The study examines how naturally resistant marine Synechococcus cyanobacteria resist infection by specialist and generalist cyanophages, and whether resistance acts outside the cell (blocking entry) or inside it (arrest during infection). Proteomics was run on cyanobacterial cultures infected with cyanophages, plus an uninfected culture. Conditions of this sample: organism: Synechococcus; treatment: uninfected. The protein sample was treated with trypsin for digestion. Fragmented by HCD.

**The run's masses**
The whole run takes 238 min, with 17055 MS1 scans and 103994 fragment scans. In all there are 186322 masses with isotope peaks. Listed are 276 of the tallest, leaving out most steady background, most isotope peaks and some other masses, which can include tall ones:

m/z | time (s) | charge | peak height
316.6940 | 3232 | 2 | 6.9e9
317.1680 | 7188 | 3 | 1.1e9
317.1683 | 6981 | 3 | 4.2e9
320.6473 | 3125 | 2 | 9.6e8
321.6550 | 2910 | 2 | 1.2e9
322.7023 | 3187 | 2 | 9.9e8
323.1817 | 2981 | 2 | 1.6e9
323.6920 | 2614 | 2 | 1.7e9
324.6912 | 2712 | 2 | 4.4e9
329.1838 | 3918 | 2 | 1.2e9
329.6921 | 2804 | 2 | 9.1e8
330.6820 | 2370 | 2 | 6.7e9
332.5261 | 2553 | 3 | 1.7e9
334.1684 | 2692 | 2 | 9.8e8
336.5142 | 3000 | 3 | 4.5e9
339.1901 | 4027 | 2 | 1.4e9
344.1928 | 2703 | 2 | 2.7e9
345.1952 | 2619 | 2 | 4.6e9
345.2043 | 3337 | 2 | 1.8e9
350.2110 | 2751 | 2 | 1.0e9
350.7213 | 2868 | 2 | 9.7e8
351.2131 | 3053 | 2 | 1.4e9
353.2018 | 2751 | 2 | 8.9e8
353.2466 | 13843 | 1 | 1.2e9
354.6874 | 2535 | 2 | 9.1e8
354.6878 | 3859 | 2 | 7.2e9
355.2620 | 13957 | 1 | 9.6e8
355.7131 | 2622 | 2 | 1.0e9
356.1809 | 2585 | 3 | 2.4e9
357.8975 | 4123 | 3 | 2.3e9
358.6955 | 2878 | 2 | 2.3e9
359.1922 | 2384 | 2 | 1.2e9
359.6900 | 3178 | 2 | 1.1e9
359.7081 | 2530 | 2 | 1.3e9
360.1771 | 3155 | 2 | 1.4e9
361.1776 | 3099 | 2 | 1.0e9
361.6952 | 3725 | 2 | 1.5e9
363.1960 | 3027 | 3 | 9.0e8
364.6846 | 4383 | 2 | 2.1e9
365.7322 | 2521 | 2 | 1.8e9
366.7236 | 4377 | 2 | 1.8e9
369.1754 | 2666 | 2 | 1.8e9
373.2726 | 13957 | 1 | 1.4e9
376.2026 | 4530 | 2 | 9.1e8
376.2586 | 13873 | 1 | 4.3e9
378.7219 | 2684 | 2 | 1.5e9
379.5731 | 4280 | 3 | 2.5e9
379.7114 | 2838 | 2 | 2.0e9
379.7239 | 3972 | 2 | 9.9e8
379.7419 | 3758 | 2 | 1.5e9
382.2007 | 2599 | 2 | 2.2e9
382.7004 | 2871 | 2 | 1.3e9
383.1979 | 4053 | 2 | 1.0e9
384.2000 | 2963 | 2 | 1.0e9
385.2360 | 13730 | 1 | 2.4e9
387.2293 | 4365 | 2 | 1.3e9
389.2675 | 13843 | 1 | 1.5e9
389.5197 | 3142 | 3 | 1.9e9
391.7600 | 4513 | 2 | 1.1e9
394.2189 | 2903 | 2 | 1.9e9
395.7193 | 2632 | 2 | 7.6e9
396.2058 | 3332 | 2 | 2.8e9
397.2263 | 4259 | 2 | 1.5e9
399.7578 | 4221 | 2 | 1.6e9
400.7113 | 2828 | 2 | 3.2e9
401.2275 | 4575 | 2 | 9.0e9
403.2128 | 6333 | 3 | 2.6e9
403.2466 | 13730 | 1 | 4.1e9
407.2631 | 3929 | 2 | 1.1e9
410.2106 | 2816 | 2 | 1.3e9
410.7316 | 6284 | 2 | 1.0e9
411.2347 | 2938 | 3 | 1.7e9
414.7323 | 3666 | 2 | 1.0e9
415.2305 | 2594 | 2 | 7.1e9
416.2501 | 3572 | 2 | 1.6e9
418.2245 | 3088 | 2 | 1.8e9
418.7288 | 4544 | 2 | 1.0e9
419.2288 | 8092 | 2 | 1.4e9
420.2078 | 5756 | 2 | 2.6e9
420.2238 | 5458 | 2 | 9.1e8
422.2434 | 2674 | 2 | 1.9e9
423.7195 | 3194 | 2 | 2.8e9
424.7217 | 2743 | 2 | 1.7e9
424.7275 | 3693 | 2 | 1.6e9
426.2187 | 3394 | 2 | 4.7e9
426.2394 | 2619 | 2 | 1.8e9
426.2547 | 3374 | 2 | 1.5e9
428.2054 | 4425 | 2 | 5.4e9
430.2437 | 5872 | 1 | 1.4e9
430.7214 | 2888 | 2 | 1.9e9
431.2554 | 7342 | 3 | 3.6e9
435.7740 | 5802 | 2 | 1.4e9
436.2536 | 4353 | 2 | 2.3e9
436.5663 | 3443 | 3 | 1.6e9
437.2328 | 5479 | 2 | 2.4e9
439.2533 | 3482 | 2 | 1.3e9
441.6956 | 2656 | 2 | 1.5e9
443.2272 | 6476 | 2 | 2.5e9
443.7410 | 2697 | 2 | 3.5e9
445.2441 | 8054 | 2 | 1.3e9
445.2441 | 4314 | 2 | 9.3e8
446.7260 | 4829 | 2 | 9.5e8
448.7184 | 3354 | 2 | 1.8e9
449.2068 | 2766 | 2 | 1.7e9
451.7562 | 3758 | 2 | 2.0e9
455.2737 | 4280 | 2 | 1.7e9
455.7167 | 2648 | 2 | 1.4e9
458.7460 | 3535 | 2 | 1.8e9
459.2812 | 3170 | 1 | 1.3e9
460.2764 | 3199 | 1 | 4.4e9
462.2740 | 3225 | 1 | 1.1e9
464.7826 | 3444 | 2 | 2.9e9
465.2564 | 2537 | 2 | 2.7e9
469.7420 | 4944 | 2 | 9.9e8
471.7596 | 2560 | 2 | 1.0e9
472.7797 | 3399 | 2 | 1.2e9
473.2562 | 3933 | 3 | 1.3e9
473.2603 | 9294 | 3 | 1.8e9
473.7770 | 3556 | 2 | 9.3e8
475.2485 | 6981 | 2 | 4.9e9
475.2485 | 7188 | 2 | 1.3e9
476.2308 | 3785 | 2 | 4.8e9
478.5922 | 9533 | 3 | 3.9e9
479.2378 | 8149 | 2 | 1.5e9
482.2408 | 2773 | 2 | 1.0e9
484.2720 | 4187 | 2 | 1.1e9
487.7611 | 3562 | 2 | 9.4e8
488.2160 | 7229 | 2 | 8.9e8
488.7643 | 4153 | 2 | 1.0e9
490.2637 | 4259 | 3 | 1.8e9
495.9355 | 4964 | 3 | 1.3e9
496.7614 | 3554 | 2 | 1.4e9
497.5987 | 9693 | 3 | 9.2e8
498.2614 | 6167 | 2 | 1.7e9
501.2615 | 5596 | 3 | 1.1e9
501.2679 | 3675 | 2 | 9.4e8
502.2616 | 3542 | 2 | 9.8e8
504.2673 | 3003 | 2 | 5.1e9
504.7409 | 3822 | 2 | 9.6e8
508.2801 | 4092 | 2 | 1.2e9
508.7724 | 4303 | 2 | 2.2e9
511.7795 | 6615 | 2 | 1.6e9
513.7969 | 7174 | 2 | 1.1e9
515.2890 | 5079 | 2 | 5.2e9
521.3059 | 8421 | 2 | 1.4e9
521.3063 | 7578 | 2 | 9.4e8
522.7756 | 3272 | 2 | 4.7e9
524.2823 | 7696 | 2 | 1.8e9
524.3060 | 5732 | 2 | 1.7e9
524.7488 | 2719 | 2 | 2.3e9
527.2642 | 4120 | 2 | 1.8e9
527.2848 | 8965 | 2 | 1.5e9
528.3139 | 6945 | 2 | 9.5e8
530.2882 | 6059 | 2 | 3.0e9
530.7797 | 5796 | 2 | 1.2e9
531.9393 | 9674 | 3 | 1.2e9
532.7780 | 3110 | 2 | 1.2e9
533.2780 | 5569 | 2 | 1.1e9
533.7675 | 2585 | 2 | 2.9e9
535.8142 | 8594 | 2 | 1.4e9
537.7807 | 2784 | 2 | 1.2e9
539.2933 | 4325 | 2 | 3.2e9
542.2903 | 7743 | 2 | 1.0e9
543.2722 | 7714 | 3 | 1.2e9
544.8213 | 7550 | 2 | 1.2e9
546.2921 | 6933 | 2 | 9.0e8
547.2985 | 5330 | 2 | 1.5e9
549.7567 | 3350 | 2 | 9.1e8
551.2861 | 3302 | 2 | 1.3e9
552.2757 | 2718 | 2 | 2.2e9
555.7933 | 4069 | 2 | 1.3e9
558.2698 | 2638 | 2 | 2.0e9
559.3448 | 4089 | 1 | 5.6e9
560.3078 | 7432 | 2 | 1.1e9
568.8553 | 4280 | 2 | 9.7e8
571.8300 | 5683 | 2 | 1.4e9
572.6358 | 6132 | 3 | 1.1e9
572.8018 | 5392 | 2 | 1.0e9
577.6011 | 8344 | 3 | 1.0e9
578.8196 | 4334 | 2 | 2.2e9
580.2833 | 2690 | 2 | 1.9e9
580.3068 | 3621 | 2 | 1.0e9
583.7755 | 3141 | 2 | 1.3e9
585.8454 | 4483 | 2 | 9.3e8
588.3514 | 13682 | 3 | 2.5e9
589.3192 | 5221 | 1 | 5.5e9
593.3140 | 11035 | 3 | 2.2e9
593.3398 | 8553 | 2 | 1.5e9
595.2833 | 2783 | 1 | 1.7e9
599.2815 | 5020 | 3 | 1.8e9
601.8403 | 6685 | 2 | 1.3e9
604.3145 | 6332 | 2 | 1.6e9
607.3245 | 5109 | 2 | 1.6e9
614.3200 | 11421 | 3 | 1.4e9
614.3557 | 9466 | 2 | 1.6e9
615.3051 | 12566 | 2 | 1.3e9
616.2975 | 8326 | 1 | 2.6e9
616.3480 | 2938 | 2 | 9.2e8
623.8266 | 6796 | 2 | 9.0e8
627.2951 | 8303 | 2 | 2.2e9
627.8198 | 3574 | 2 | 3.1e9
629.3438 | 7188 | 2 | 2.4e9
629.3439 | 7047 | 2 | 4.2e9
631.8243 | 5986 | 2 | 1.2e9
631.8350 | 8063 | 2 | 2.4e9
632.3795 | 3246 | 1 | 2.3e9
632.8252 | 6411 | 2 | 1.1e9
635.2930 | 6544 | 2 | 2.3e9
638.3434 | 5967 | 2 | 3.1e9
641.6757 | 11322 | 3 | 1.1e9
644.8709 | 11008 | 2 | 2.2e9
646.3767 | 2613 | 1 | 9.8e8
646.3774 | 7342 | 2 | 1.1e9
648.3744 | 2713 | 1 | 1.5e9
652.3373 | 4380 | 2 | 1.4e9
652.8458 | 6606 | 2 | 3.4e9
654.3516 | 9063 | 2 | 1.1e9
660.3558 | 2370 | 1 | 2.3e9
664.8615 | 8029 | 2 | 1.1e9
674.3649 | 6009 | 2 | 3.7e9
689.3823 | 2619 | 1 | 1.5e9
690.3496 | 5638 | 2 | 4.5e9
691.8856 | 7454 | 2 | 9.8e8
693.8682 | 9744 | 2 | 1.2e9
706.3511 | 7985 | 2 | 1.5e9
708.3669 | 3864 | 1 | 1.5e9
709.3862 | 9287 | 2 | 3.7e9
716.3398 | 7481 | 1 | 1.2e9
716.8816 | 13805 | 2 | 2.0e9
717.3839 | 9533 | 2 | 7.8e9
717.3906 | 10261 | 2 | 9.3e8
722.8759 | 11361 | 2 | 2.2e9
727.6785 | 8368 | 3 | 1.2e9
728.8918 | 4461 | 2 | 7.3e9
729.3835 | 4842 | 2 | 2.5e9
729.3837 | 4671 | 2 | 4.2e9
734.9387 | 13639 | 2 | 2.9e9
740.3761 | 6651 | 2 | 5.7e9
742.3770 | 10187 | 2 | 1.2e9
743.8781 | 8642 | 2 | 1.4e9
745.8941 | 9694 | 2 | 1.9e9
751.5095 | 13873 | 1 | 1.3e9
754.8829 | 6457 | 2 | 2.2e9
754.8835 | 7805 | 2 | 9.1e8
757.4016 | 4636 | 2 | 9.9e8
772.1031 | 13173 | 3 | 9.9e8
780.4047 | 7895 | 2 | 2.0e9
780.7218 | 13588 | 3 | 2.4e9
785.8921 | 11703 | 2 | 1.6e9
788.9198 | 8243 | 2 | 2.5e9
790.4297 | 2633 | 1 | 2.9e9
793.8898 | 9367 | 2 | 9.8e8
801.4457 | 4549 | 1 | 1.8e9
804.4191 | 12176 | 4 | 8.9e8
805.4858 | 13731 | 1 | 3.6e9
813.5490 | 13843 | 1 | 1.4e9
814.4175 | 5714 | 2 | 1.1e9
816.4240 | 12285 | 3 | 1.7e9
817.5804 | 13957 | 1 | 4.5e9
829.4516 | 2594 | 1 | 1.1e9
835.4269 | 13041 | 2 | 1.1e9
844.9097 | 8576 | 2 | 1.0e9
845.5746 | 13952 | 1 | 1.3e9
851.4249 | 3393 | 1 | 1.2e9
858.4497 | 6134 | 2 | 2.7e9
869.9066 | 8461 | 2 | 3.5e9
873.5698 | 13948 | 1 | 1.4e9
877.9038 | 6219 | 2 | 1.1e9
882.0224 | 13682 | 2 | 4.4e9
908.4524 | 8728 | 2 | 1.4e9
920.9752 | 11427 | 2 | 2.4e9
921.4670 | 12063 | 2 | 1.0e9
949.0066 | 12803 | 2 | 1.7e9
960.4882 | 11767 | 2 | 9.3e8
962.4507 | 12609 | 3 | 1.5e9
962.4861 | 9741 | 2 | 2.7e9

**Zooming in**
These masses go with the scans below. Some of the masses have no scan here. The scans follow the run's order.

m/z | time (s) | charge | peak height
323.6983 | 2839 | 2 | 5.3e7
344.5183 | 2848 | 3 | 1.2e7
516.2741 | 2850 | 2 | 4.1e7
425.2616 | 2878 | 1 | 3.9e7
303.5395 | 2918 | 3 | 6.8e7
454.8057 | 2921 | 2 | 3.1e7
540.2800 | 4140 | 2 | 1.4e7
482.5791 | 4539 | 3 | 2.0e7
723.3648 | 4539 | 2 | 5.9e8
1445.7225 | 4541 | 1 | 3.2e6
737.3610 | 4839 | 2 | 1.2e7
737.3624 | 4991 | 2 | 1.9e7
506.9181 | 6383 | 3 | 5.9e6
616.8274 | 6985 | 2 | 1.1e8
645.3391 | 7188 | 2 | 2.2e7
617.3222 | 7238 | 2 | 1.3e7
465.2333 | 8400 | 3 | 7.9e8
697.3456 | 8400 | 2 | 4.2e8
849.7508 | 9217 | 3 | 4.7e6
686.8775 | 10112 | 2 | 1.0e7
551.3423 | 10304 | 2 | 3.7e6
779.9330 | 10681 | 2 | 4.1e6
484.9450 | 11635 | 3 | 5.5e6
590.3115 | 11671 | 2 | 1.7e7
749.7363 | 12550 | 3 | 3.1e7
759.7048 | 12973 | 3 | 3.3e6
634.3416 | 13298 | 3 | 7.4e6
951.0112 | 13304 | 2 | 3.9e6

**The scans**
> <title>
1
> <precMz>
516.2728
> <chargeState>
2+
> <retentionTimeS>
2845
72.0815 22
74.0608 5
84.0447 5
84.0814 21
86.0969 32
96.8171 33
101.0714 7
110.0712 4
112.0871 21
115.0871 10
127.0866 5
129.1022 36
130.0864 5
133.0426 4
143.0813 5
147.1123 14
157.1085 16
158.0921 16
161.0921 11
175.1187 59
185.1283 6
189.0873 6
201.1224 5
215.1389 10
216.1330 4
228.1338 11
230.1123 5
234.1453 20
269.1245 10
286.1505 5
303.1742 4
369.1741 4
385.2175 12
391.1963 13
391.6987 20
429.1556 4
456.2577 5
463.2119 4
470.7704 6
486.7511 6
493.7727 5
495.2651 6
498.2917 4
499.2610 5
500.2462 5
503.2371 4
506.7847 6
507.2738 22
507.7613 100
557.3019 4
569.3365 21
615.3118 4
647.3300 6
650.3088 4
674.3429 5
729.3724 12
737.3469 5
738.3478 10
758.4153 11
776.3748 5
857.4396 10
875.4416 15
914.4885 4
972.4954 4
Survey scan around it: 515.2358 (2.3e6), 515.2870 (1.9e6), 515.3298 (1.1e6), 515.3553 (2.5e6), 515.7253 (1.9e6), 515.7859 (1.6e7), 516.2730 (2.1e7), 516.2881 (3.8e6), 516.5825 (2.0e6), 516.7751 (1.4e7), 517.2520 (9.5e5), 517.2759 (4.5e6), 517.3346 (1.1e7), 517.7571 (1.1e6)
Proposed sequence: RVEALC[Carbamidomethyl]QR [high]
Ions assigned:
72.0815 V immonium
84.0447 E-H2O immonium
86.0969 L/I immonium
101.0714 Q immonium
112.0871 R-NH3 immonium
133.0426 C(cam) immonium
157.1085 y1-H2O
158.0921 y1-NH3
175.1187 y1
185.1283 internal AL
286.1505 y2-NH3
303.1742 y2
385.2175 b3
456.2577 b4
463.2119 y3
507.2738 prec-H2O^2
507.7613 prec-NH3^2
569.3365 b5
647.3300 y5
729.3724 b6
776.3748 y6
857.4396 b7
875.4416 y7

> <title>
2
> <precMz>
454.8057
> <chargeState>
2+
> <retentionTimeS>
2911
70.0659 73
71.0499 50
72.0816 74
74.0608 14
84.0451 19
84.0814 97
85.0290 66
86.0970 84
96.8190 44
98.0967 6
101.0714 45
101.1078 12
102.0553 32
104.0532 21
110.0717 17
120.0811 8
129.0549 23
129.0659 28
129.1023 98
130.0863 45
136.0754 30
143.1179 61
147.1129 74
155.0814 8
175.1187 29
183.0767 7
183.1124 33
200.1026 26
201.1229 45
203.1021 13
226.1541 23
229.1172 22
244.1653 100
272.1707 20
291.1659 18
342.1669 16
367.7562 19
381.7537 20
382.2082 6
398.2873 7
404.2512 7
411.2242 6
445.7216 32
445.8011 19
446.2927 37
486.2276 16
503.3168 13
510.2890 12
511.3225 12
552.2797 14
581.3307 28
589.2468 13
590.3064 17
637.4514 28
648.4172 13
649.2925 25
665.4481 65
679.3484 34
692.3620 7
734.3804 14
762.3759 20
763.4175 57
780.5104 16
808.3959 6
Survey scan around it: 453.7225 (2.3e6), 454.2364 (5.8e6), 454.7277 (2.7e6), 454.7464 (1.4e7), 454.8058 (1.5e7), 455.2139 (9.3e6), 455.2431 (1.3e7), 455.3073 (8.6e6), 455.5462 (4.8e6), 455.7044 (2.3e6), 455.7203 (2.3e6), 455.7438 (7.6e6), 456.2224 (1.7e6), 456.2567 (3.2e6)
Proposed sequence: KLRPGLPK [high]
Ions assigned:
70.0659 P immonium
84.0814 K-NH3 immonium
86.0970 L/I immonium
101.1078 a1
129.1023 y1-H2O
130.0863 y1-NH3
147.1129 y1
226.1541 y2-H2O
244.1653 y2
381.7537 b7^2
398.2873 b3
445.8011 prec-H2O^2
446.2927 prec-NH3^2
511.3225 y5
637.4514 a6
648.4172 b6-NH3
665.4481 b6
780.5104 y7

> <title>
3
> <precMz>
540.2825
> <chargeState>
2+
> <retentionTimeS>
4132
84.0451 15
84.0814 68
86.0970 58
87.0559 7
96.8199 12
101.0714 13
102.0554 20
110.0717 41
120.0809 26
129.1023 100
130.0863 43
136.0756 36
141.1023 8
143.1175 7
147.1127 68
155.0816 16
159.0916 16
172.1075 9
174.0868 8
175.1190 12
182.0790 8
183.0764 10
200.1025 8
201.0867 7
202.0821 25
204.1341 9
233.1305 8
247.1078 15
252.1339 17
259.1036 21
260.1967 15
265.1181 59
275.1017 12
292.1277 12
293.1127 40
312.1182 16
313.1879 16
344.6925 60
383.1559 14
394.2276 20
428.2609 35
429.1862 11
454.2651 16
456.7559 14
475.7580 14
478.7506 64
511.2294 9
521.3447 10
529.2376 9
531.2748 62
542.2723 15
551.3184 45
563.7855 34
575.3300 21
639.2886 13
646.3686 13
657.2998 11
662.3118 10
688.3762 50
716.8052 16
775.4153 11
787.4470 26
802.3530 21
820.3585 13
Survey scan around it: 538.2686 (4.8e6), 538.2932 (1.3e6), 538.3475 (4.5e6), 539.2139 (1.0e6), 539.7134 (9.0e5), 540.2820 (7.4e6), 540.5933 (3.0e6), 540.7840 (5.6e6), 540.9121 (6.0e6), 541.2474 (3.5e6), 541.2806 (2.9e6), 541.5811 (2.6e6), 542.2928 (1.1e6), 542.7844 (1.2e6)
Proposed sequence: EYVHGAYLK [fairly high]
Ions assigned:
84.0451 E-H2O immonium
84.0814 K-NH3 immonium
86.0970 L/I immonium
102.0554 a1
110.0717 H immonium
129.1023 y1-H2O
130.0863 y1-NH3
136.0756 Y immonium
147.1127 y1
260.1967 y2
265.1181 a2
275.1017 b2-H2O
292.1277 internal GAY
293.1127 b2
344.6925 y6^2
394.2276 y7^2
429.1862 internal HGAY
475.7580 y8^2
511.2294 b4-H2O
529.2376 b4
531.2748 prec-H2O^2
551.3184 y5
639.2886 b6-H2O
657.2998 b6
688.3762 y6
787.4470 y7
802.3530 b7-H2O
820.3585 b7

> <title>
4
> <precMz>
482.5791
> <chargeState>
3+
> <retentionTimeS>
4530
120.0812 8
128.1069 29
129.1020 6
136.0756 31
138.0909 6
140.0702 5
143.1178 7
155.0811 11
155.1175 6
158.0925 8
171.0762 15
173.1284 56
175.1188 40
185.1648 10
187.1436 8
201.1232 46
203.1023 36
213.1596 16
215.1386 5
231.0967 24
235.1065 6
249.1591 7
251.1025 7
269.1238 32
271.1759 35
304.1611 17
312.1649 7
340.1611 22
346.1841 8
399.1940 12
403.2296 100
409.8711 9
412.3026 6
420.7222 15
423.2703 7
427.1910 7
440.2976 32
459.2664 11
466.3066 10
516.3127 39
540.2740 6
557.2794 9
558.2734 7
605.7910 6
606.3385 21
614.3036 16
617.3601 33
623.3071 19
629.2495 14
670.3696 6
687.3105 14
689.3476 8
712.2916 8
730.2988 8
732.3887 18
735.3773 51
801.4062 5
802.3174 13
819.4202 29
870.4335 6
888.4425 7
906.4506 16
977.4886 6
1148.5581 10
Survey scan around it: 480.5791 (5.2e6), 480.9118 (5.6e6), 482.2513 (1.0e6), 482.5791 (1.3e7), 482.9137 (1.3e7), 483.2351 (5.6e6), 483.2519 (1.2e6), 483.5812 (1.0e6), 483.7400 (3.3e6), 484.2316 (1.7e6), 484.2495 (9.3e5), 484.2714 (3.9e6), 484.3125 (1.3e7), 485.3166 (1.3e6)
Proposed sequence: VTPGNASSDTIVER [high]
Ions assigned:
155.0811 internal PG
158.0925 y1-NH3
173.1284 a2
175.1188 y1
185.1648 internal IV-CO
187.1436 internal TI-CO
201.1232 b2
213.1596 internal IV
215.1386 internal TI
269.1238 internal PGN
304.1611 y2
340.1611 internal PGNA
403.2296 y3
427.1910 internal PGNAS
516.3127 y4
540.2740 b6
614.3036 y12-H2O^2
617.3601 y5
623.3071 y12^2
732.3887 y6
801.4062 y7-H2O
819.4202 y7
888.4425 y8-H2O
906.4506 y8
977.4886 y9
1148.5581 y11
Likely interfering peptide: TEEFLNGR, 2+, precursor 483.24. Ions: b2 231.0967, y3 346.1841, y4 459.2664, y5 606.3385, y6 735.3773

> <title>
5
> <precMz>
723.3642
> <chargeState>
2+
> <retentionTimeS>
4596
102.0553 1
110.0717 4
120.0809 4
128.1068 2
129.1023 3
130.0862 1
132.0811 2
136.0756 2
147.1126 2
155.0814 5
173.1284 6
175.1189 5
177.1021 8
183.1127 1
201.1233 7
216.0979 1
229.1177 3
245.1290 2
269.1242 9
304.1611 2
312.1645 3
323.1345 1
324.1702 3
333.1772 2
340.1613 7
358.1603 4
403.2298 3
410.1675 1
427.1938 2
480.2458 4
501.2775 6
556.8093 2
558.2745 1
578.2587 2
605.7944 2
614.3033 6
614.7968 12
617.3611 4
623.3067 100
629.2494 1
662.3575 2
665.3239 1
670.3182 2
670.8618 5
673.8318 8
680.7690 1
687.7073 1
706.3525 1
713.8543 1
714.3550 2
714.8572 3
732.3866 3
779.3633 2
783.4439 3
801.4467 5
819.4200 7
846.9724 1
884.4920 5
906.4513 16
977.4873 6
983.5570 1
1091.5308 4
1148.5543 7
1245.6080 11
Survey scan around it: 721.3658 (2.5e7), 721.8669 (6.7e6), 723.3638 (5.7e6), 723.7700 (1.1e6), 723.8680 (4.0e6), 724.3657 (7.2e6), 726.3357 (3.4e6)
Same neutral mass as scan 4, in a different charge state. Recurring here: that scan's y3, y5, y6, y7, y8, y9, y11 and y12^2.
Proposed sequence: VTPGNASSDTIVER [high]
Ions assigned:
102.0553 E immonium
155.0814 internal PG
173.1284 a2
175.1189 y1
183.1127 b2-H2O
201.1233 b2
229.1177 internal VE
269.1242 internal PGN
304.1611 y2
340.1613 internal PGNA
403.2298 y3
427.1938 internal PGNAS
480.2458 y9-H2O^2
614.3033 y12-H2O^2
614.7968 y12-NH3^2
617.3611 y5
623.3067 y12^2
665.3239 y13-NH3^2
673.8318 y13^2
714.8572 prec-NH3^2
732.3866 y6
819.4200 y7
906.4513 y8
977.4873 y9
1091.5308 y10
1148.5543 y11
1245.6080 y12

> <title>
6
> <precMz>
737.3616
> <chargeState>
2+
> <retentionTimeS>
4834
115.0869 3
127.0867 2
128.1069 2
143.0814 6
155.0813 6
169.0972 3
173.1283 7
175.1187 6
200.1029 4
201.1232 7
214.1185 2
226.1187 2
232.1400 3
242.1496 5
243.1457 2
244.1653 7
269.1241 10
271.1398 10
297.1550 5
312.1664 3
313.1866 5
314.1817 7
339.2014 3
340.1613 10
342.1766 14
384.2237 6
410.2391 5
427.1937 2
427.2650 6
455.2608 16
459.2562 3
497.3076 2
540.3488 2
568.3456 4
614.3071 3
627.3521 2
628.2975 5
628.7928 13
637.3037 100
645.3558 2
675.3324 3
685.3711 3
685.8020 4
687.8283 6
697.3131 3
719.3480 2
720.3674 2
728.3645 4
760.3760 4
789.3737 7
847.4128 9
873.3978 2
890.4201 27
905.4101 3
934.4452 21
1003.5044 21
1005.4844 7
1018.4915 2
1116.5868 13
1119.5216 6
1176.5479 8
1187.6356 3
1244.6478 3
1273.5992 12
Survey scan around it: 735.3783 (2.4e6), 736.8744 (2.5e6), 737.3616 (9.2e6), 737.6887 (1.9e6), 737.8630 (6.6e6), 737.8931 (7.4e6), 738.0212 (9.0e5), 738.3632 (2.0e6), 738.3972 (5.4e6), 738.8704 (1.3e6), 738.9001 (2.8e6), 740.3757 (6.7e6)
Relative to scan 4, this peptide measures about 27.99 Da heavier. Recurring here: scan 4's b2 and y1. Shifted by that mass: scan 4's y5 to 645.3558, y6 to 760.3760, y7 to 847.4128, y8 to 934.4452, y9 to 1005.4844.
Proposed sequence: VTPGNASSDT[Formyl]IVER [fairly high]
Ions assigned:
127.0867 internal PG-CO
155.0813 internal PG
173.1283 a2
175.1187 y1
201.1232 b2
269.1241 internal PGN
340.1613 internal PGNA
427.1937 internal PGNAS
628.2975 y12-H2O^2
628.7928 y12-NH3^2
637.3037 y12^2
645.3558 y5
687.8283 y13^2
697.3131 b8-NH3
760.3760 y6
847.4128 y7
934.4452 y8
1005.4844 y9
1119.5216 y10
1176.5479 y11
1273.5992 y12

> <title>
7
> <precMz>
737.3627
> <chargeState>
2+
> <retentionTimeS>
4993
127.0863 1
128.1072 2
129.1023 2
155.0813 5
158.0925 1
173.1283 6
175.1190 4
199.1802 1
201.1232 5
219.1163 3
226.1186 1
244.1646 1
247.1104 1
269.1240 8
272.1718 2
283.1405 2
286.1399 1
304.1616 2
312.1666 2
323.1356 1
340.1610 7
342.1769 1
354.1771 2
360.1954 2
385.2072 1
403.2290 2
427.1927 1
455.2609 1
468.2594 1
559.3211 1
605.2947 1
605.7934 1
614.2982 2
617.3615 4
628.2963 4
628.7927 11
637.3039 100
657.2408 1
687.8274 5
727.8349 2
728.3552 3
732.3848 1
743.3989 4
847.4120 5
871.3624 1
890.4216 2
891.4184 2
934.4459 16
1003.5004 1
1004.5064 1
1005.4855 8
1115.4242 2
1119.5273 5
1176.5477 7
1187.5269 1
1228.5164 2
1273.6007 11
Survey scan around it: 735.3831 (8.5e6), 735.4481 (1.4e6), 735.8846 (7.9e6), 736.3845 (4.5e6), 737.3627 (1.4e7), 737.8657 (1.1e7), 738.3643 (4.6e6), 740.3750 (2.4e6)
The same precursor as scan 6, but 3 min later. A modification may sit on another residue here, which would move the fragments between the two sites. Recurring here: that scan's y7, y8, y9, y10, y11, y12, y12^2 and y13^2.
Proposed sequence: VTPGNASS[Formyl]DTIVER [fairly high]
Ions assigned:
127.0863 internal PG-CO
155.0813 internal PG
158.0925 y1-NH3
173.1283 a2
175.1190 y1
201.1232 b2
269.1240 internal PGN
304.1616 y2
340.1610 internal PGNA
403.2290 y3
427.1927 internal PGNAS
617.3615 y5
628.2963 y12-H2O^2
628.7927 y12-NH3^2
637.3039 y12^2
687.8274 y13^2
728.3552 prec-H2O^2
732.3848 y6
847.4120 y7
934.4459 y8
1005.4855 y9
1119.5273 y10
1176.5477 y11
1273.6007 y12

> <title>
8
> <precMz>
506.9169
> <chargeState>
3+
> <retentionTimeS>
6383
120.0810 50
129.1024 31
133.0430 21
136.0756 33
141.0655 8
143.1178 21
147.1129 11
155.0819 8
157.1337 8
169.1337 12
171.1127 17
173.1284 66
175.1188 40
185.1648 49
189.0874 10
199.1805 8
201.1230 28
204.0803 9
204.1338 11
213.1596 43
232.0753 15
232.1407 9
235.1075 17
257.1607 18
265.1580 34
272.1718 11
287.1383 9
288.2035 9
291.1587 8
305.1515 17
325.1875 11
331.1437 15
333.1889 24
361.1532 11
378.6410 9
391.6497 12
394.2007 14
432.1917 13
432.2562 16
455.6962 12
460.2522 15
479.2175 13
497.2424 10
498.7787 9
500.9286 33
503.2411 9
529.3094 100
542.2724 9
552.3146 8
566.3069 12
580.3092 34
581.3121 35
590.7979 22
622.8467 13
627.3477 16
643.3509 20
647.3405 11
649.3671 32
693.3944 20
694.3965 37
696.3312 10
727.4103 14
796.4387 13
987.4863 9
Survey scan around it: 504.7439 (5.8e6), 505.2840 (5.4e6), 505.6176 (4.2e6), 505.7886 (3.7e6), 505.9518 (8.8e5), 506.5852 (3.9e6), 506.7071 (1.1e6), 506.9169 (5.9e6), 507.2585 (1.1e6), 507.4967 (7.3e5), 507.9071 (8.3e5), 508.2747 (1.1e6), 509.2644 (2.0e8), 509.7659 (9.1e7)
Proposed sequence: SLC[Carbamidomethyl]AVADGTNPVTGR via the M+1 peak [high]
Ions assigned:
133.0430 C(cam) immonium
173.1284 a2
175.1188 y1
201.1230 b2
232.1407 y2
265.1580 y5^2
331.1437 internal C[Carbamidomethyl]AV
333.1889 y3
361.1532 b3
432.1917 b4
432.2562 y4
529.3094 y5
643.3509 y6
987.4863 y10

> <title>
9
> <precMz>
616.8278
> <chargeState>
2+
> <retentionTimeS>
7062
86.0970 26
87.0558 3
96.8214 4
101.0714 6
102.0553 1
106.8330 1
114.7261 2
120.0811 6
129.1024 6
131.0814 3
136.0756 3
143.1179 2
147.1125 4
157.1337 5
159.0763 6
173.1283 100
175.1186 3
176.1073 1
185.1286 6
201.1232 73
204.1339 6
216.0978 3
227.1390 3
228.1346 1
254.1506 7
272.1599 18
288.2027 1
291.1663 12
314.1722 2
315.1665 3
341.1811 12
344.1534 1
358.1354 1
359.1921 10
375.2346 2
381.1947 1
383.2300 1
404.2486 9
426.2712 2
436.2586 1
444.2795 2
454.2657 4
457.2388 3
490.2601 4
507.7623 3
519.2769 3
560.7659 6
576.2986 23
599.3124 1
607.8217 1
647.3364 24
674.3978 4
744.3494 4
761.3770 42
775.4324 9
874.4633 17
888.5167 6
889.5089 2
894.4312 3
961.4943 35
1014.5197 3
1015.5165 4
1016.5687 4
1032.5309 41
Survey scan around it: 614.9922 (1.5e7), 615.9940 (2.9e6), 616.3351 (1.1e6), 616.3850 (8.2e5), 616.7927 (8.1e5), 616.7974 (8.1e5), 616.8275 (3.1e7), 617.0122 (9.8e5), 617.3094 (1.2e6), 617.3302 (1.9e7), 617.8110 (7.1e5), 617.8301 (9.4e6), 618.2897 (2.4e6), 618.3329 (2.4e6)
Proposed sequence: SLASLNAGDLSGK [high]
Ions assigned:
86.0970 L/I immonium
87.0558 N immonium
129.1024 y1-H2O
131.0814 internal AS-CO
147.1125 y1
157.1337 internal LA-CO
159.0763 internal AS
173.1283 a2
185.1286 internal LA
201.1232 b2
204.1339 y2
228.1346 internal LN
254.1506 b3-H2O
272.1599 b3
291.1663 y3
315.1665 y7-H2O^2
341.1811 b4-H2O
358.1354 internal NAGD
359.1921 b4
381.1947 y8^2
404.2486 y4
454.2657 b5-H2O
507.7623 y11-H2O^2
519.2769 y5
576.2986 y6
607.8217 prec-H2O^2
647.3364 y7
744.3494 y8-NH3
761.3770 y8
874.4633 y9
961.4943 y10
1014.5197 y11-H2O
1015.5165 y11-H2O 13C
1032.5309 y11

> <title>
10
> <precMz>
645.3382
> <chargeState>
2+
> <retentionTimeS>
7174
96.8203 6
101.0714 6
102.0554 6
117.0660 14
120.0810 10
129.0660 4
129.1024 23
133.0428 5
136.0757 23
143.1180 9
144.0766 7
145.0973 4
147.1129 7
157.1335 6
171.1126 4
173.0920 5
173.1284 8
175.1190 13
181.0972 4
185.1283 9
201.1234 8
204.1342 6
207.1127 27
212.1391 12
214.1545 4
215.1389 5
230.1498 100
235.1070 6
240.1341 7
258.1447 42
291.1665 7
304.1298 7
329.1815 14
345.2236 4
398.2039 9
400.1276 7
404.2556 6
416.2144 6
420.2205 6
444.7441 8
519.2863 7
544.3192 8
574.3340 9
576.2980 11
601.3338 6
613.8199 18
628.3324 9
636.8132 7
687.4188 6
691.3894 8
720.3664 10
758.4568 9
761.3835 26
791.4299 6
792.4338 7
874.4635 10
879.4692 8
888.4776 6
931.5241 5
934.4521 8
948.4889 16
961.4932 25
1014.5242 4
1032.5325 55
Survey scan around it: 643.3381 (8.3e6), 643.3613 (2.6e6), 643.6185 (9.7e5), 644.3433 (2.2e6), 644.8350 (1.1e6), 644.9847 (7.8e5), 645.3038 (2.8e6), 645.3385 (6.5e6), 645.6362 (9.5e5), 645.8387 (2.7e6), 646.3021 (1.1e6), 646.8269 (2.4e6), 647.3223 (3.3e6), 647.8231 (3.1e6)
Against scan 9, the neutral mass is about 57.02 Da heavier. Shared peaks include scan 9's y1, y2, y3, y6, y8, y9, y10 and y11. Moved by the same mass: scan 9's b2 to 258.1447, b3 to 329.1815, b4 to 416.2144.
Proposed sequence: [Carbamidomethyl]-SLASLNAGDLSGK [low]
Ions assigned:
101.0714 internal AG-CO
117.0660 a1
129.0660 internal AG
129.1024 y1-H2O
147.1129 y1
157.1335 internal LA-CO
173.1284 internal SL-CO
185.1283 internal LA
201.1234 internal SL
204.1342 y2
230.1498 a2
240.1341 b2-H2O
258.1447 b2
291.1665 y3
329.1815 b3
398.2039 b4-H2O
416.2144 b4
576.2980 y6
761.3835 y8
874.4635 y9
961.4932 y10
1014.5242 y11-H2O
1032.5325 y11

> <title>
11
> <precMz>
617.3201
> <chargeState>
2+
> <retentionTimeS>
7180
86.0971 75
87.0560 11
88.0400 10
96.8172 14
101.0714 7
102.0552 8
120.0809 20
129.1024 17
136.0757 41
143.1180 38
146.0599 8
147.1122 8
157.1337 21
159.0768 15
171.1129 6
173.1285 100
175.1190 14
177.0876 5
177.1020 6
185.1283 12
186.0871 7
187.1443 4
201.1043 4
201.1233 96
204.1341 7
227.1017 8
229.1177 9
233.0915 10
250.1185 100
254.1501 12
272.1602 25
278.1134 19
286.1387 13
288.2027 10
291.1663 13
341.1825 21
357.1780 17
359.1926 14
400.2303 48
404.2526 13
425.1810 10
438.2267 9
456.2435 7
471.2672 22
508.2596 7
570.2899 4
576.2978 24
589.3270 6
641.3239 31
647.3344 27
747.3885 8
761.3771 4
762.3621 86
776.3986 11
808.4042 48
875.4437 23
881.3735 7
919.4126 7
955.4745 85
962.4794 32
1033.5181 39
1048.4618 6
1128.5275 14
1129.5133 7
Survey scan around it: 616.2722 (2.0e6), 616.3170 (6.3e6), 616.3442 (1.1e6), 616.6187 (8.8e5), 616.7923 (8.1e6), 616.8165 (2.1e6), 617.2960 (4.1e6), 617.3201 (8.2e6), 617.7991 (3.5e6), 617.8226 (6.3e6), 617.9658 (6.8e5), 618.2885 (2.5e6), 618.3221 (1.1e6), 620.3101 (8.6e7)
Compared with scan 9, this peptide measures about 0.98 Da heavier. Shared peaks include that scan's b3, b4, y1, y2, y3, y4, y6 and y7. Moved by the same mass: scan 9's y8 to 762.3621, y9 to 875.4437, y10 to 962.4794, y11 to 1033.5181.
Proposed sequence: SLASLN[Deamidated]AGDLSGK [high]
Ions assigned:
86.0971 L/I immonium
88.0400 D immonium
129.1024 y1-H2O
147.1122 y1
157.1337 internal LA-CO
159.0768 internal AS
173.1285 a2
185.1283 internal LA
201.1233 b2
204.1341 y2
229.1177 internal LN[Deamidated]
254.1501 b3-H2O
272.1602 b3
286.1387 internal GDL
291.1663 y3
341.1825 b4-H2O
357.1780 internal LN[Deamidated]AG
359.1926 b4
404.2526 y4
438.2267 y9^2
508.2596 y11-H2O^2
576.2978 y6
647.3344 y7
762.3621 y8
875.4437 y9
962.4794 y10
1033.5181 y11

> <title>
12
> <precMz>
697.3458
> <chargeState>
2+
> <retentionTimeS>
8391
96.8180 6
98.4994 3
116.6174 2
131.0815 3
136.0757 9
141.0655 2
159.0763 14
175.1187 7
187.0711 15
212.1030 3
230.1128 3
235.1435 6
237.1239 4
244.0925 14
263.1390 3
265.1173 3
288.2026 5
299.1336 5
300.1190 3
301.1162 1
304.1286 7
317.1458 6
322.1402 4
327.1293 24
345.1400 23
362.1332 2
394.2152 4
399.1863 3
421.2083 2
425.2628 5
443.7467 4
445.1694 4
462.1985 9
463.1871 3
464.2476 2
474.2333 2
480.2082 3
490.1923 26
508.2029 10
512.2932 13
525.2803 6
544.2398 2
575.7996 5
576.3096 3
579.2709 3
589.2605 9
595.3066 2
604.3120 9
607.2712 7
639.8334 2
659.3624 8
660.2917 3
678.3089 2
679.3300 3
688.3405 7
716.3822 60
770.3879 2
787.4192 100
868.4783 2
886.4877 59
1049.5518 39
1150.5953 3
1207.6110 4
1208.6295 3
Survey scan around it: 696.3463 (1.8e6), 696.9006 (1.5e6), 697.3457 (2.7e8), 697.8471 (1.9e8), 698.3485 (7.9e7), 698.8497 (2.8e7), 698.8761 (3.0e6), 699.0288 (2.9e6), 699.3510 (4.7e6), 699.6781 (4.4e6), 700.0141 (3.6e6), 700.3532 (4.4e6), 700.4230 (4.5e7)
Proposed sequence: DAGTYVAGFSHLR [high]
Ions assigned:
136.0757 Y immonium
159.0763 a2
175.1187 y1
187.0711 b2
212.1030 internal AGT-H2O
230.1128 internal AGT
235.1435 internal YV-CO
237.1239 internal TY-CO
244.0925 b3
263.1390 internal YV
265.1173 internal TY
288.2026 y2
304.1286 internal GTY-H2O
317.1458 a4
322.1402 internal GTY
327.1293 b4-H2O
345.1400 b4
394.2152 y7^2
421.2083 internal GTYV
425.2628 y3
443.7467 y8^2
480.2082 a5
490.1923 b5-H2O
508.2029 b5
512.2932 y4
525.2803 y9^2
575.7996 y10^2
589.2605 b6-H2O
595.3066 y11-H2O^2
604.3120 y11^2
607.2712 b6
639.8334 y12^2
659.3624 y5
660.2917 b7-H2O
678.3089 b7
688.3405 prec-H2O^2
716.3822 y6
770.3879 y7-NH3
787.4192 y7
868.4783 y8-H2O
886.4877 y8
1049.5518 y9
1150.5953 y10
1207.6110 y11

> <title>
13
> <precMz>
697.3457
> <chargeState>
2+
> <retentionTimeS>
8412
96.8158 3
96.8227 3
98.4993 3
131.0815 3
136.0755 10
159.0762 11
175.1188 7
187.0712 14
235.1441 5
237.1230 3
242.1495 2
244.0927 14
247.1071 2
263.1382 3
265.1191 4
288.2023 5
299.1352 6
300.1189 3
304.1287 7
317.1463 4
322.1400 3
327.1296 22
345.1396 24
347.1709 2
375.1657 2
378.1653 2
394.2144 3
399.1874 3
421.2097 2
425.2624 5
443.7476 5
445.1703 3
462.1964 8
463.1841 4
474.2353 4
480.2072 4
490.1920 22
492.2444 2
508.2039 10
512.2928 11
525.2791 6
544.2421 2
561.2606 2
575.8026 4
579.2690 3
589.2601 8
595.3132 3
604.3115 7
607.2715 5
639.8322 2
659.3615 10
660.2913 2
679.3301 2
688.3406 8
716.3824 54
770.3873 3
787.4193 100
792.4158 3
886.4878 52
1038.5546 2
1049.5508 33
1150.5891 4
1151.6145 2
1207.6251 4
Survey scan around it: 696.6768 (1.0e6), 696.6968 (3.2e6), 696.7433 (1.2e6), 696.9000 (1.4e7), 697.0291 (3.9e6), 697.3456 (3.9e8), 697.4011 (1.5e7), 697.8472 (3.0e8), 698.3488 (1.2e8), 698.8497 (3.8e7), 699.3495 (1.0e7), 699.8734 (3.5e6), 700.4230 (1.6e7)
Same precursor as scan 12 and at about the same time. The peaks in common include scan 12's y8^2, y9, y9^2, y10, y10^2, y11, y11^2 and y12^2.
Proposed sequence: DAGTYVAGFSHLR [high]
Ions assigned:
136.0755 Y immonium
159.0762 a2
175.1188 y1
187.0712 b2
235.1441 internal YV-CO
237.1230 internal TY-CO
244.0927 b3
247.1071 internal TY-H2O
263.1382 internal YV
265.1191 internal TY
288.2023 y2
304.1287 internal GTY-H2O
317.1463 a4
322.1400 internal GTY
327.1296 b4-H2O
345.1396 b4
394.2144 y7^2
421.2097 internal GTYV
425.2624 y3
443.7476 y8^2
480.2072 a5
490.1920 b5-H2O
508.2039 b5
512.2928 y4
525.2791 y9^2
575.8026 y10^2
589.2601 b6-H2O
595.3132 y11-H2O^2
604.3115 y11^2
607.2715 b6
639.8322 y12^2
659.3615 y5
660.2913 b7-H2O
688.3406 prec-H2O^2
716.3824 y6
770.3873 y7-NH3
787.4193 y7
886.4878 y8
1049.5508 y9
1150.5891 y10
1207.6251 y11

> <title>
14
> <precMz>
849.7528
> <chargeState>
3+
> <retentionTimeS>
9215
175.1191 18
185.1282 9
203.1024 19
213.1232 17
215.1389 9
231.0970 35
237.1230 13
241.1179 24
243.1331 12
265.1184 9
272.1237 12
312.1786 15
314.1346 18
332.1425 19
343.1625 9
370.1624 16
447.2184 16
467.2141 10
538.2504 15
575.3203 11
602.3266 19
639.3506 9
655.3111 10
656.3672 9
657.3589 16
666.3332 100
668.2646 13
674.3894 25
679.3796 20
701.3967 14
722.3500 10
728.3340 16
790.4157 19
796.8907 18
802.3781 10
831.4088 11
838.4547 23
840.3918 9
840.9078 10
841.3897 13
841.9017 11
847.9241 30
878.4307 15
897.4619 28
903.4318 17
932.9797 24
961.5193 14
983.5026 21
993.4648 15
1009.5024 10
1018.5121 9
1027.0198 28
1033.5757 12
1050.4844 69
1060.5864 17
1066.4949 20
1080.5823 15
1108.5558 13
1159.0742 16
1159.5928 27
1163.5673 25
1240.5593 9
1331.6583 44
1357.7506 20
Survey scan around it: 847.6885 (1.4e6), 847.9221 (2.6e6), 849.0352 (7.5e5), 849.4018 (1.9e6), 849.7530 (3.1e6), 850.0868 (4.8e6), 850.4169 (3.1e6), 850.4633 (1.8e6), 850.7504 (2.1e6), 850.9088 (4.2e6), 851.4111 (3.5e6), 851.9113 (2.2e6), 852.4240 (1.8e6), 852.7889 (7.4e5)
Proposed sequence: TETYSTAVDGQTNVEIHVLQGER [high]
Ions assigned:
175.1191 y1
203.1024 a2
231.0970 b2
314.1346 b3-H2O
332.1425 b3
602.3266 y5
701.3967 y6
790.4157 y14^2
838.4547 y7
847.9241 y15^2
897.4619 y16^2
932.9797 y17^2
983.5026 y18^2
1018.5121 y19-NH3^2
1027.0198 y19^2
1080.5823 y9
1108.5558 y20^2
1159.0742 y21^2
Likely interfering peptide: AAEAPTVVLM[Oxidation]AGLQGAGK, 2+, precursor 850.46. Ions: b3 272.1237, b4 343.1625, y10 961.5193, y11 1060.5864, y14 1357.7506

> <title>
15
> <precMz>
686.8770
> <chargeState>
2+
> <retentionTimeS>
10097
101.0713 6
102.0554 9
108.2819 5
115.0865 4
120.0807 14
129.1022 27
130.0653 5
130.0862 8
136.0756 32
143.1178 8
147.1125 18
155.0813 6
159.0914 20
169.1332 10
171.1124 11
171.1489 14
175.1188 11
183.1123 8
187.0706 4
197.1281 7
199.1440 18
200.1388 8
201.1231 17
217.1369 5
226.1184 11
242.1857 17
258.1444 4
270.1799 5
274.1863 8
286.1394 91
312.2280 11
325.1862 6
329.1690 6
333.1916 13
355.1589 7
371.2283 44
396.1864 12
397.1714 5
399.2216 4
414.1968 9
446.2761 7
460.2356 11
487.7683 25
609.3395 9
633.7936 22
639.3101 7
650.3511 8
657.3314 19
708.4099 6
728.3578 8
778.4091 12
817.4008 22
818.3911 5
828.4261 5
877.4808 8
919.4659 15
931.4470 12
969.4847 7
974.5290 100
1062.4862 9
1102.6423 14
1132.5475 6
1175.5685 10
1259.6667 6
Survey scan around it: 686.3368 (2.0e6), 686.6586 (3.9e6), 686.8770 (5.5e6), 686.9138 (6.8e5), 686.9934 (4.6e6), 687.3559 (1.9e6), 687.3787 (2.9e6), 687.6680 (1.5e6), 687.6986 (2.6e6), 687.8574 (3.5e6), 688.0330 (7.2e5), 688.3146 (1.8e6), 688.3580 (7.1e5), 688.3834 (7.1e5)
Proposed sequence: IGDIPVQFDQLK [high]
Ions assigned:
101.0713 Q immonium
120.0807 F immonium
129.1022 y1-H2O
130.0862 y1-NH3
143.1178 a2
147.1125 y1
169.1332 internal PV-CO
171.1124 b2
197.1281 internal PV
242.1857 y2-H2O
258.1444 a3
286.1394 b3
325.1862 internal PVQ
371.2283 y3-NH3
399.2216 b4
487.7683 y8^2
650.3511 y5
778.4091 y6
877.4808 y7
974.5290 y8
1259.6667 y11
Likely interfering peptide: QVADPQESAYNM[Oxidation]VYLWK, 3+, precursor 686.66. Ions: y2 333.1916, b4 414.1968, y3 446.2761, y4 609.3395, b6 639.3101, y5 708.4099, y7 969.4847, y8 1132.5475

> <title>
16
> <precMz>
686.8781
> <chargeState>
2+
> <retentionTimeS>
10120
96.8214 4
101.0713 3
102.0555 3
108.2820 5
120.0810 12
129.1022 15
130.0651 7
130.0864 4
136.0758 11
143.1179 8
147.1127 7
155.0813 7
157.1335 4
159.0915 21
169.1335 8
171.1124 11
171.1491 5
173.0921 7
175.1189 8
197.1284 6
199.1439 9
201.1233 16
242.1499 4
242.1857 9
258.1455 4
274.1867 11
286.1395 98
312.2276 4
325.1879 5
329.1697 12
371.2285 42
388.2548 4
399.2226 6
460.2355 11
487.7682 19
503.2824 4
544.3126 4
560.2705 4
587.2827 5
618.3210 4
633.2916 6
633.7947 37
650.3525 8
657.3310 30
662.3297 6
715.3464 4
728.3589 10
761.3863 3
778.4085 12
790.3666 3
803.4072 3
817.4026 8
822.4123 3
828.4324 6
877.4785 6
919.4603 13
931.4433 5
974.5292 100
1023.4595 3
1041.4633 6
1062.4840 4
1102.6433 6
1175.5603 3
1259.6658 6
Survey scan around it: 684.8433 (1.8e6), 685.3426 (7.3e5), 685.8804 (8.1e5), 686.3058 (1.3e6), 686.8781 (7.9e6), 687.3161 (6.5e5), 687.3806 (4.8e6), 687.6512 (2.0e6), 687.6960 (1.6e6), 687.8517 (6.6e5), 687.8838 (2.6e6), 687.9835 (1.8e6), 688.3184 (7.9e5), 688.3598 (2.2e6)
The same precursor as scan 15 and at about the same time. Recurring here: scan 15's b4, y1, y5, y6, y7, y8, y8^2 and y11.
Proposed sequence: IGDIPVQFDQLK [high]
Ions assigned:
101.0713 Q immonium
120.0810 F immonium
129.1022 y1-H2O
130.0864 y1-NH3
143.1179 a2
147.1127 y1
169.1335 internal PV-CO
171.1124 b2
197.1284 internal PV
242.1499 internal QL
242.1857 y2-H2O
258.1455 a3
286.1395 b3
325.1879 internal PVQ
371.2285 y3-NH3
388.2548 y3
399.2226 b4
487.7682 y8^2
503.2824 y4
544.3126 y9^2
587.2827 internal PVQFD
650.3525 y5
761.3863 y6-NH3
778.4085 y6
877.4785 y7
974.5292 y8
1259.6658 y11

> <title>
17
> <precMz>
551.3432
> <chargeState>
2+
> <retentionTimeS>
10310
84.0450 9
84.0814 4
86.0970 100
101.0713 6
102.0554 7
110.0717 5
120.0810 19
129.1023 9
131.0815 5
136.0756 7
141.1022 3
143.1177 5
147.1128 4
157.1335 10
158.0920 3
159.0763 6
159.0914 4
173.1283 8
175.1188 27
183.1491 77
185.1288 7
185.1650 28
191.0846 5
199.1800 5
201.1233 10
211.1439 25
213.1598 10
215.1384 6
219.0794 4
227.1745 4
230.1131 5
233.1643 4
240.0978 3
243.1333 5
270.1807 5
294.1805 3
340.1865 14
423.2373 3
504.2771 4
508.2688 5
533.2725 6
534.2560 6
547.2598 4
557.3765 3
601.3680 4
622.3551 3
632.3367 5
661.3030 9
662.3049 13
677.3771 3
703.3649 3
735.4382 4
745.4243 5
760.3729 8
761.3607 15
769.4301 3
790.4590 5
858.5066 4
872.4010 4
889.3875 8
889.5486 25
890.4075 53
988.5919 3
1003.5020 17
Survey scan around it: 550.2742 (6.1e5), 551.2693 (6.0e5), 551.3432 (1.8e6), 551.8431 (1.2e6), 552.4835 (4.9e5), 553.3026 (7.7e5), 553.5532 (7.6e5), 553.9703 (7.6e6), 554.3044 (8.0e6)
Proposed sequence: IVGAGFVIGIR [low]
Ions assigned:
86.0970 L/I immonium
120.0810 F immonium
158.0920 y1-NH3
175.1188 y1
185.1650 a2
213.1598 b2
270.1807 b3
557.3765 y5
988.5919 y10

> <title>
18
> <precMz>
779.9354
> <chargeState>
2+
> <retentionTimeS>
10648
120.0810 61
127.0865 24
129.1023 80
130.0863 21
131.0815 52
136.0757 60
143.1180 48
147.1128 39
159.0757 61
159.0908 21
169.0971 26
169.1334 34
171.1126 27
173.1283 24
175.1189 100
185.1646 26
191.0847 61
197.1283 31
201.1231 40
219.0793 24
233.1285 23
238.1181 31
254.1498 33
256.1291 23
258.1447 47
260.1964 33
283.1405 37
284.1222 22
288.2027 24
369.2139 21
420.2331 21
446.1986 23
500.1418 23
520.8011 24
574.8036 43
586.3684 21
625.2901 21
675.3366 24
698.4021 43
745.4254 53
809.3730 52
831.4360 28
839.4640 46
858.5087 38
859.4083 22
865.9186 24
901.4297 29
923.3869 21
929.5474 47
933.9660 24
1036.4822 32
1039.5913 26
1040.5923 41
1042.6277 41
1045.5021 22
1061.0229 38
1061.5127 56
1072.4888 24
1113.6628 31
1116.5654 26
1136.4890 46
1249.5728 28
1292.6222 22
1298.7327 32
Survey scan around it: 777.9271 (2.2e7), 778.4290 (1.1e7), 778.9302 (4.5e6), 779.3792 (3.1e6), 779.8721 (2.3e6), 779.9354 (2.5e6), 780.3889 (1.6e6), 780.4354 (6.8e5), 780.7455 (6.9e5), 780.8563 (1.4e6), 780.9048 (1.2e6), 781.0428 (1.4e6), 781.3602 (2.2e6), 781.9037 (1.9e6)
Proposed sequence: YPGQALALGEVALTR [high]
Ions assigned:
136.0757 Y immonium
175.1189 y1
233.1285 a2
283.1405 internal PGQ
446.1986 b4
698.4021 y14^2
745.4254 y7
858.5087 y8
929.5474 y9
1042.6277 y10
1113.6628 y11
1298.7327 y13

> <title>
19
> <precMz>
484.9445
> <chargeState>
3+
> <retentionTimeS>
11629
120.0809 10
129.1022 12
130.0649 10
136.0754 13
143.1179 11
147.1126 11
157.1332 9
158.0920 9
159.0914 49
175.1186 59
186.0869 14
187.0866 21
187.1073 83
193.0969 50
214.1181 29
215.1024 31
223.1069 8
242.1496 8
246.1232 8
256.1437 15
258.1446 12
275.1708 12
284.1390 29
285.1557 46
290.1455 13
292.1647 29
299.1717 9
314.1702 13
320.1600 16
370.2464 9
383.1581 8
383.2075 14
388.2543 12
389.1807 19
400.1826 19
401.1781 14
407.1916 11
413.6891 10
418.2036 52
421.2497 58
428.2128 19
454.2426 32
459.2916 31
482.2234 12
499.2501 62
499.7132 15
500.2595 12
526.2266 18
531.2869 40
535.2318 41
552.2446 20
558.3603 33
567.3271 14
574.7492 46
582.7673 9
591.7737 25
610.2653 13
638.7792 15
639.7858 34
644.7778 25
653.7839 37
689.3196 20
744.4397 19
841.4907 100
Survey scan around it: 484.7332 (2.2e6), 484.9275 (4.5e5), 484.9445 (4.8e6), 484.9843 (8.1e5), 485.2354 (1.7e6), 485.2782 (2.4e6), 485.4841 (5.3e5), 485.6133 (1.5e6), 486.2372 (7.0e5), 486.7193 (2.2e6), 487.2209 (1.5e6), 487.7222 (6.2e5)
Proposed sequence: DVVNAIPWVAIQK [high]
Ions assigned:
129.1022 y1-H2O
147.1126 y1
159.0914 W immonium
187.1073 a2
215.1024 b2
258.1446 y2-NH3
275.1708 y2
285.1557 internal VNA
299.1717 internal NAI
314.1702 b3
370.2464 y3-H2O
383.2075 internal PWV
388.2543 y3
421.2497 y7^2
428.2128 b4
454.2426 internal PWVA
459.2916 y4
482.2234 b5-NH3
499.2501 b5
558.3603 y5
567.3271 internal PWVAI
744.4397 y6
841.4907 y7

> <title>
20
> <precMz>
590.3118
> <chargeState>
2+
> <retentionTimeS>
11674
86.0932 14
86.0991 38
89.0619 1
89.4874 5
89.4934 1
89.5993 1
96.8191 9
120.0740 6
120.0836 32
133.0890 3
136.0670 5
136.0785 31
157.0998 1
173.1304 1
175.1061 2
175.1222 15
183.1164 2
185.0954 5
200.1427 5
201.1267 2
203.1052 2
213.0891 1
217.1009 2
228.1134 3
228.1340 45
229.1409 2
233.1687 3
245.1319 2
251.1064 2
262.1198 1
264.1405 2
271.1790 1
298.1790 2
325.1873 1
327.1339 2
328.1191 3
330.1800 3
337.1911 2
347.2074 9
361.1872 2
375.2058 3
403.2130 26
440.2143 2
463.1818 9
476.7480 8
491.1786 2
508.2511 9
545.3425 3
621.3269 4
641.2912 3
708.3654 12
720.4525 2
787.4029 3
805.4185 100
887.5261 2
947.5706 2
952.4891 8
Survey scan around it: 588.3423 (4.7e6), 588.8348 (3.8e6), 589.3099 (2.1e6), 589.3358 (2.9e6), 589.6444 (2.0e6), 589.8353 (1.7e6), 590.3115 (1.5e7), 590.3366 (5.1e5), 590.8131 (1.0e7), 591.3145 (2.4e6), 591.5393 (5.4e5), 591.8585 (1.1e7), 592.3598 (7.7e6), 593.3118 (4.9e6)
Proposed sequence: GGLFPSLFADR [high]
Ions assigned:
228.1340 b3
347.2074 a4
361.1872 y3
375.2058 b4
403.2130 y7^2
476.7480 y8^2
508.2511 y4
708.3654 y6
787.4029 y7-H2O
805.4185 y7
952.4891 y8

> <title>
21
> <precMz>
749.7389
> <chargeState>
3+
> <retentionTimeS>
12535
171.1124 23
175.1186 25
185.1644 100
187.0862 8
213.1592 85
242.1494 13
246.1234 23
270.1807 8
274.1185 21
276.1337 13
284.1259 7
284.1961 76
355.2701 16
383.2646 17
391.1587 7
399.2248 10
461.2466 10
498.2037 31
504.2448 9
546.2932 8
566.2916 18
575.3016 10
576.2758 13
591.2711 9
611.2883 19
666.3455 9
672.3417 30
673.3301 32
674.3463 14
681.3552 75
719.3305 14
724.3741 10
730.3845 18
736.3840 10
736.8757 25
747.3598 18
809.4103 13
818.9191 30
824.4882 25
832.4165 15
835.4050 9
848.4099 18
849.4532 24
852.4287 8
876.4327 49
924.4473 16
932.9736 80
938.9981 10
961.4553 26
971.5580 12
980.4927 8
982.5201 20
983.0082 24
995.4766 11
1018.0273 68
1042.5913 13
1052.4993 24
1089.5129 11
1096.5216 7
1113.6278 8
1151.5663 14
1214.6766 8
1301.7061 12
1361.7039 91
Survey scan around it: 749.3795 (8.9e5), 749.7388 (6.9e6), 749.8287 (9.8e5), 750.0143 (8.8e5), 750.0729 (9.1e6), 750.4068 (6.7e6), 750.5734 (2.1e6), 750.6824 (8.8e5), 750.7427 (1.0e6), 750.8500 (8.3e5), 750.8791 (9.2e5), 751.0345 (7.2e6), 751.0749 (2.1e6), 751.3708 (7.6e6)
Proposed sequence: LVAVLDFQPLVQDKDYLDR [high]
Ions assigned:
171.1124 internal VA
175.1186 y1
185.1644 a2
213.1592 b2
270.1807 internal VAV
276.1337 internal FQ
284.1961 b3
355.2701 a4
383.2646 b4
391.1587 internal DFQ
399.2248 internal AVLD
504.2448 internal LDFQ
566.2916 y4
681.3552 y11^2
736.3840 y12-H2O^2
736.8757 y12-NH3^2
809.4103 y6
818.9191 y13^2
876.4327 y14^2
924.4473 y7
932.9736 y15^2
1018.0273 y17^2
1052.4993 y8
1151.5663 y9
1361.7039 y11

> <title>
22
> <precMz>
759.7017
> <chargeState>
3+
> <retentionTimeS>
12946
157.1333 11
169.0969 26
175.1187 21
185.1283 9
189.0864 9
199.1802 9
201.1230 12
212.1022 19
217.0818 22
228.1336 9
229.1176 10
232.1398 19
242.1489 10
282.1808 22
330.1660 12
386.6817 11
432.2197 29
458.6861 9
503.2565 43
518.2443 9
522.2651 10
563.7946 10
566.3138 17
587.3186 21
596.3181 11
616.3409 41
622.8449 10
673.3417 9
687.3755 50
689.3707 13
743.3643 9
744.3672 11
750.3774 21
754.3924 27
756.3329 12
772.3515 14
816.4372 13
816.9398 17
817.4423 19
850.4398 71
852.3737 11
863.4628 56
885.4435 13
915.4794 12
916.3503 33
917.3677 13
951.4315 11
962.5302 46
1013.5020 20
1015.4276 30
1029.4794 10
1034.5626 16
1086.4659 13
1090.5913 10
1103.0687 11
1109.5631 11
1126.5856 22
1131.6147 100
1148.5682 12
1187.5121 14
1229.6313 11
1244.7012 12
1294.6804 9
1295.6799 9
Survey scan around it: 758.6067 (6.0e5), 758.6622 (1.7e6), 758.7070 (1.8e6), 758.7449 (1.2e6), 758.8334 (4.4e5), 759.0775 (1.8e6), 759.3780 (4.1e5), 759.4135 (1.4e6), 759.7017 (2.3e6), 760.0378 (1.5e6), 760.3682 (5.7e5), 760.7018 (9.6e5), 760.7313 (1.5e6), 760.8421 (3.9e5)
Proposed sequence: N[Deamidated]GVHIIDLVQTAVC[Carbamidomethyl]M[Oxidation]NNAYK [fairly high]
Ions assigned:
458.6861 y7^2
522.2651 b5
587.3186 b11-H2O^2
596.3181 b11^2
622.8449 b12-H2O^2
750.3774 b7
756.3329 y6
863.4628 b8
916.3503 y7
951.4315 y8-CH4SO
962.5302 b9
1015.4276 y8
1086.4659 y9
1090.5913 b10
1187.5121 y10

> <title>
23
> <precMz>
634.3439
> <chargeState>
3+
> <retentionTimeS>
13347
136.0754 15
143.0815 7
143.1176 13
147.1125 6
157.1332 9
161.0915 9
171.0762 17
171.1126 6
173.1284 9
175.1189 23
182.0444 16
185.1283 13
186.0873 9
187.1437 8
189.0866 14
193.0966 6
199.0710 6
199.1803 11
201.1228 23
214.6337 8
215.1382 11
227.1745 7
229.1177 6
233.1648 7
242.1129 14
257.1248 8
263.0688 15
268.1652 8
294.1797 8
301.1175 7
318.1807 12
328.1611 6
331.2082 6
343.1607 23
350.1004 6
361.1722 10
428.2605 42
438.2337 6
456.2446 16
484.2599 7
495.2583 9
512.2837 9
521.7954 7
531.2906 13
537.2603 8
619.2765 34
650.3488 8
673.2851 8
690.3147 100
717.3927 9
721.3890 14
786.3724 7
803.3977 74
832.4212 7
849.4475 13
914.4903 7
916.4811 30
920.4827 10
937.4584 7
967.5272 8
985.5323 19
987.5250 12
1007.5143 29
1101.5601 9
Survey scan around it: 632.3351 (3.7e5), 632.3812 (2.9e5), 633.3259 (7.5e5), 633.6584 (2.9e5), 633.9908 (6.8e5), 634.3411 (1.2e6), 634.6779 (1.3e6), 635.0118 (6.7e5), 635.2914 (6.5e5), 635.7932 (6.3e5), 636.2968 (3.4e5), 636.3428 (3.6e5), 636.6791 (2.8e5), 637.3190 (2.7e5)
Proposed sequence: STATILAAANALIANNSER [high]
Ions assigned:
143.0815 internal AA
157.1332 internal LA-CO
161.0915 a2
171.0762 b2-H2O
175.1189 y1
185.1283 internal LA
186.0873 internal AN
187.1437 internal TI-CO
189.0866 b2
199.1803 internal IL-CO
215.1382 internal TI
227.1745 internal IL
242.1129 b3-H2O
257.1248 internal AAN
328.1611 internal AAAN
343.1607 b4-H2O
361.1722 b4
456.2446 b5-H2O
619.2765 y5
673.2851 y6-NH3
690.3147 y6
786.3724 y7-NH3
803.3977 y7
914.4903 b10
916.4811 y8
967.5272 b11-H2O
985.5323 b11
987.5250 y9
1101.5601 y10

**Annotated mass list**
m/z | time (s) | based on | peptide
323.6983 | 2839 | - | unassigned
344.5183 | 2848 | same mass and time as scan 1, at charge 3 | RVEALC[Carbamidomethyl]QR
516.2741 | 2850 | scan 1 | RVEALC[Carbamidomethyl]QR
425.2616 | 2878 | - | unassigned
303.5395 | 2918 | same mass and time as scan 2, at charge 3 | KLRPGLPK
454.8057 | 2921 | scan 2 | KLRPGLPK
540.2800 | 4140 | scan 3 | EYVHGAYLK
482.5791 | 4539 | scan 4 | VTPGNASSDTIVER
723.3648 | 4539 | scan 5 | VTPGNASSDTIVER
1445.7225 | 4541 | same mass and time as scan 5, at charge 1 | VTPGNASSDTIVER
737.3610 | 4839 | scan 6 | VTPGNASSDT[Formyl]IVER
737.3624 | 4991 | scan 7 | VTPGNASS[Formyl]DTIVER
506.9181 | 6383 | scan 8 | SLC[Carbamidomethyl]AVADGTNPVTGR via the M+1 peak
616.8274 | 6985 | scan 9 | SLASLNAGDLSGK
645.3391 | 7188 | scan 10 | [Carbamidomethyl]-SLASLNAGDLSGK (uncertain)
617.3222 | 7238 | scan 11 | SLASLN[Deamidated]AGDLSGK
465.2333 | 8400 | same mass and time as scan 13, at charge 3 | DAGTYVAGFSHLR
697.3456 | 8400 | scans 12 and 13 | DAGTYVAGFSHLR
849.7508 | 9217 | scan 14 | TETYSTAVDGQTNVEIHVLQGER
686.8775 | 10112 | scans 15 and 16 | IGDIPVQFDQLK
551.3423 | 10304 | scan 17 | IVGAGFVIGIR (only a guess)
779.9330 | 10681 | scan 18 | YPGQALALGEVALTR
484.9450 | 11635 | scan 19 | DVVNAIPWVAIQK
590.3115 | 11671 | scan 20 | GGLFPSLFADR
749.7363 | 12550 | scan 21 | LVAVLDFQPLVQDKDYLDR
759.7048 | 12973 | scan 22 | N[Deamidated]GVHIIDLVQTAVC[Carbamidomethyl]M[Oxidation]NNAYK
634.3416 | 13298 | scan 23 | STATILAAANALIANNSER
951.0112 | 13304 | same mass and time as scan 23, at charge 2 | STATILAAANALIANNSER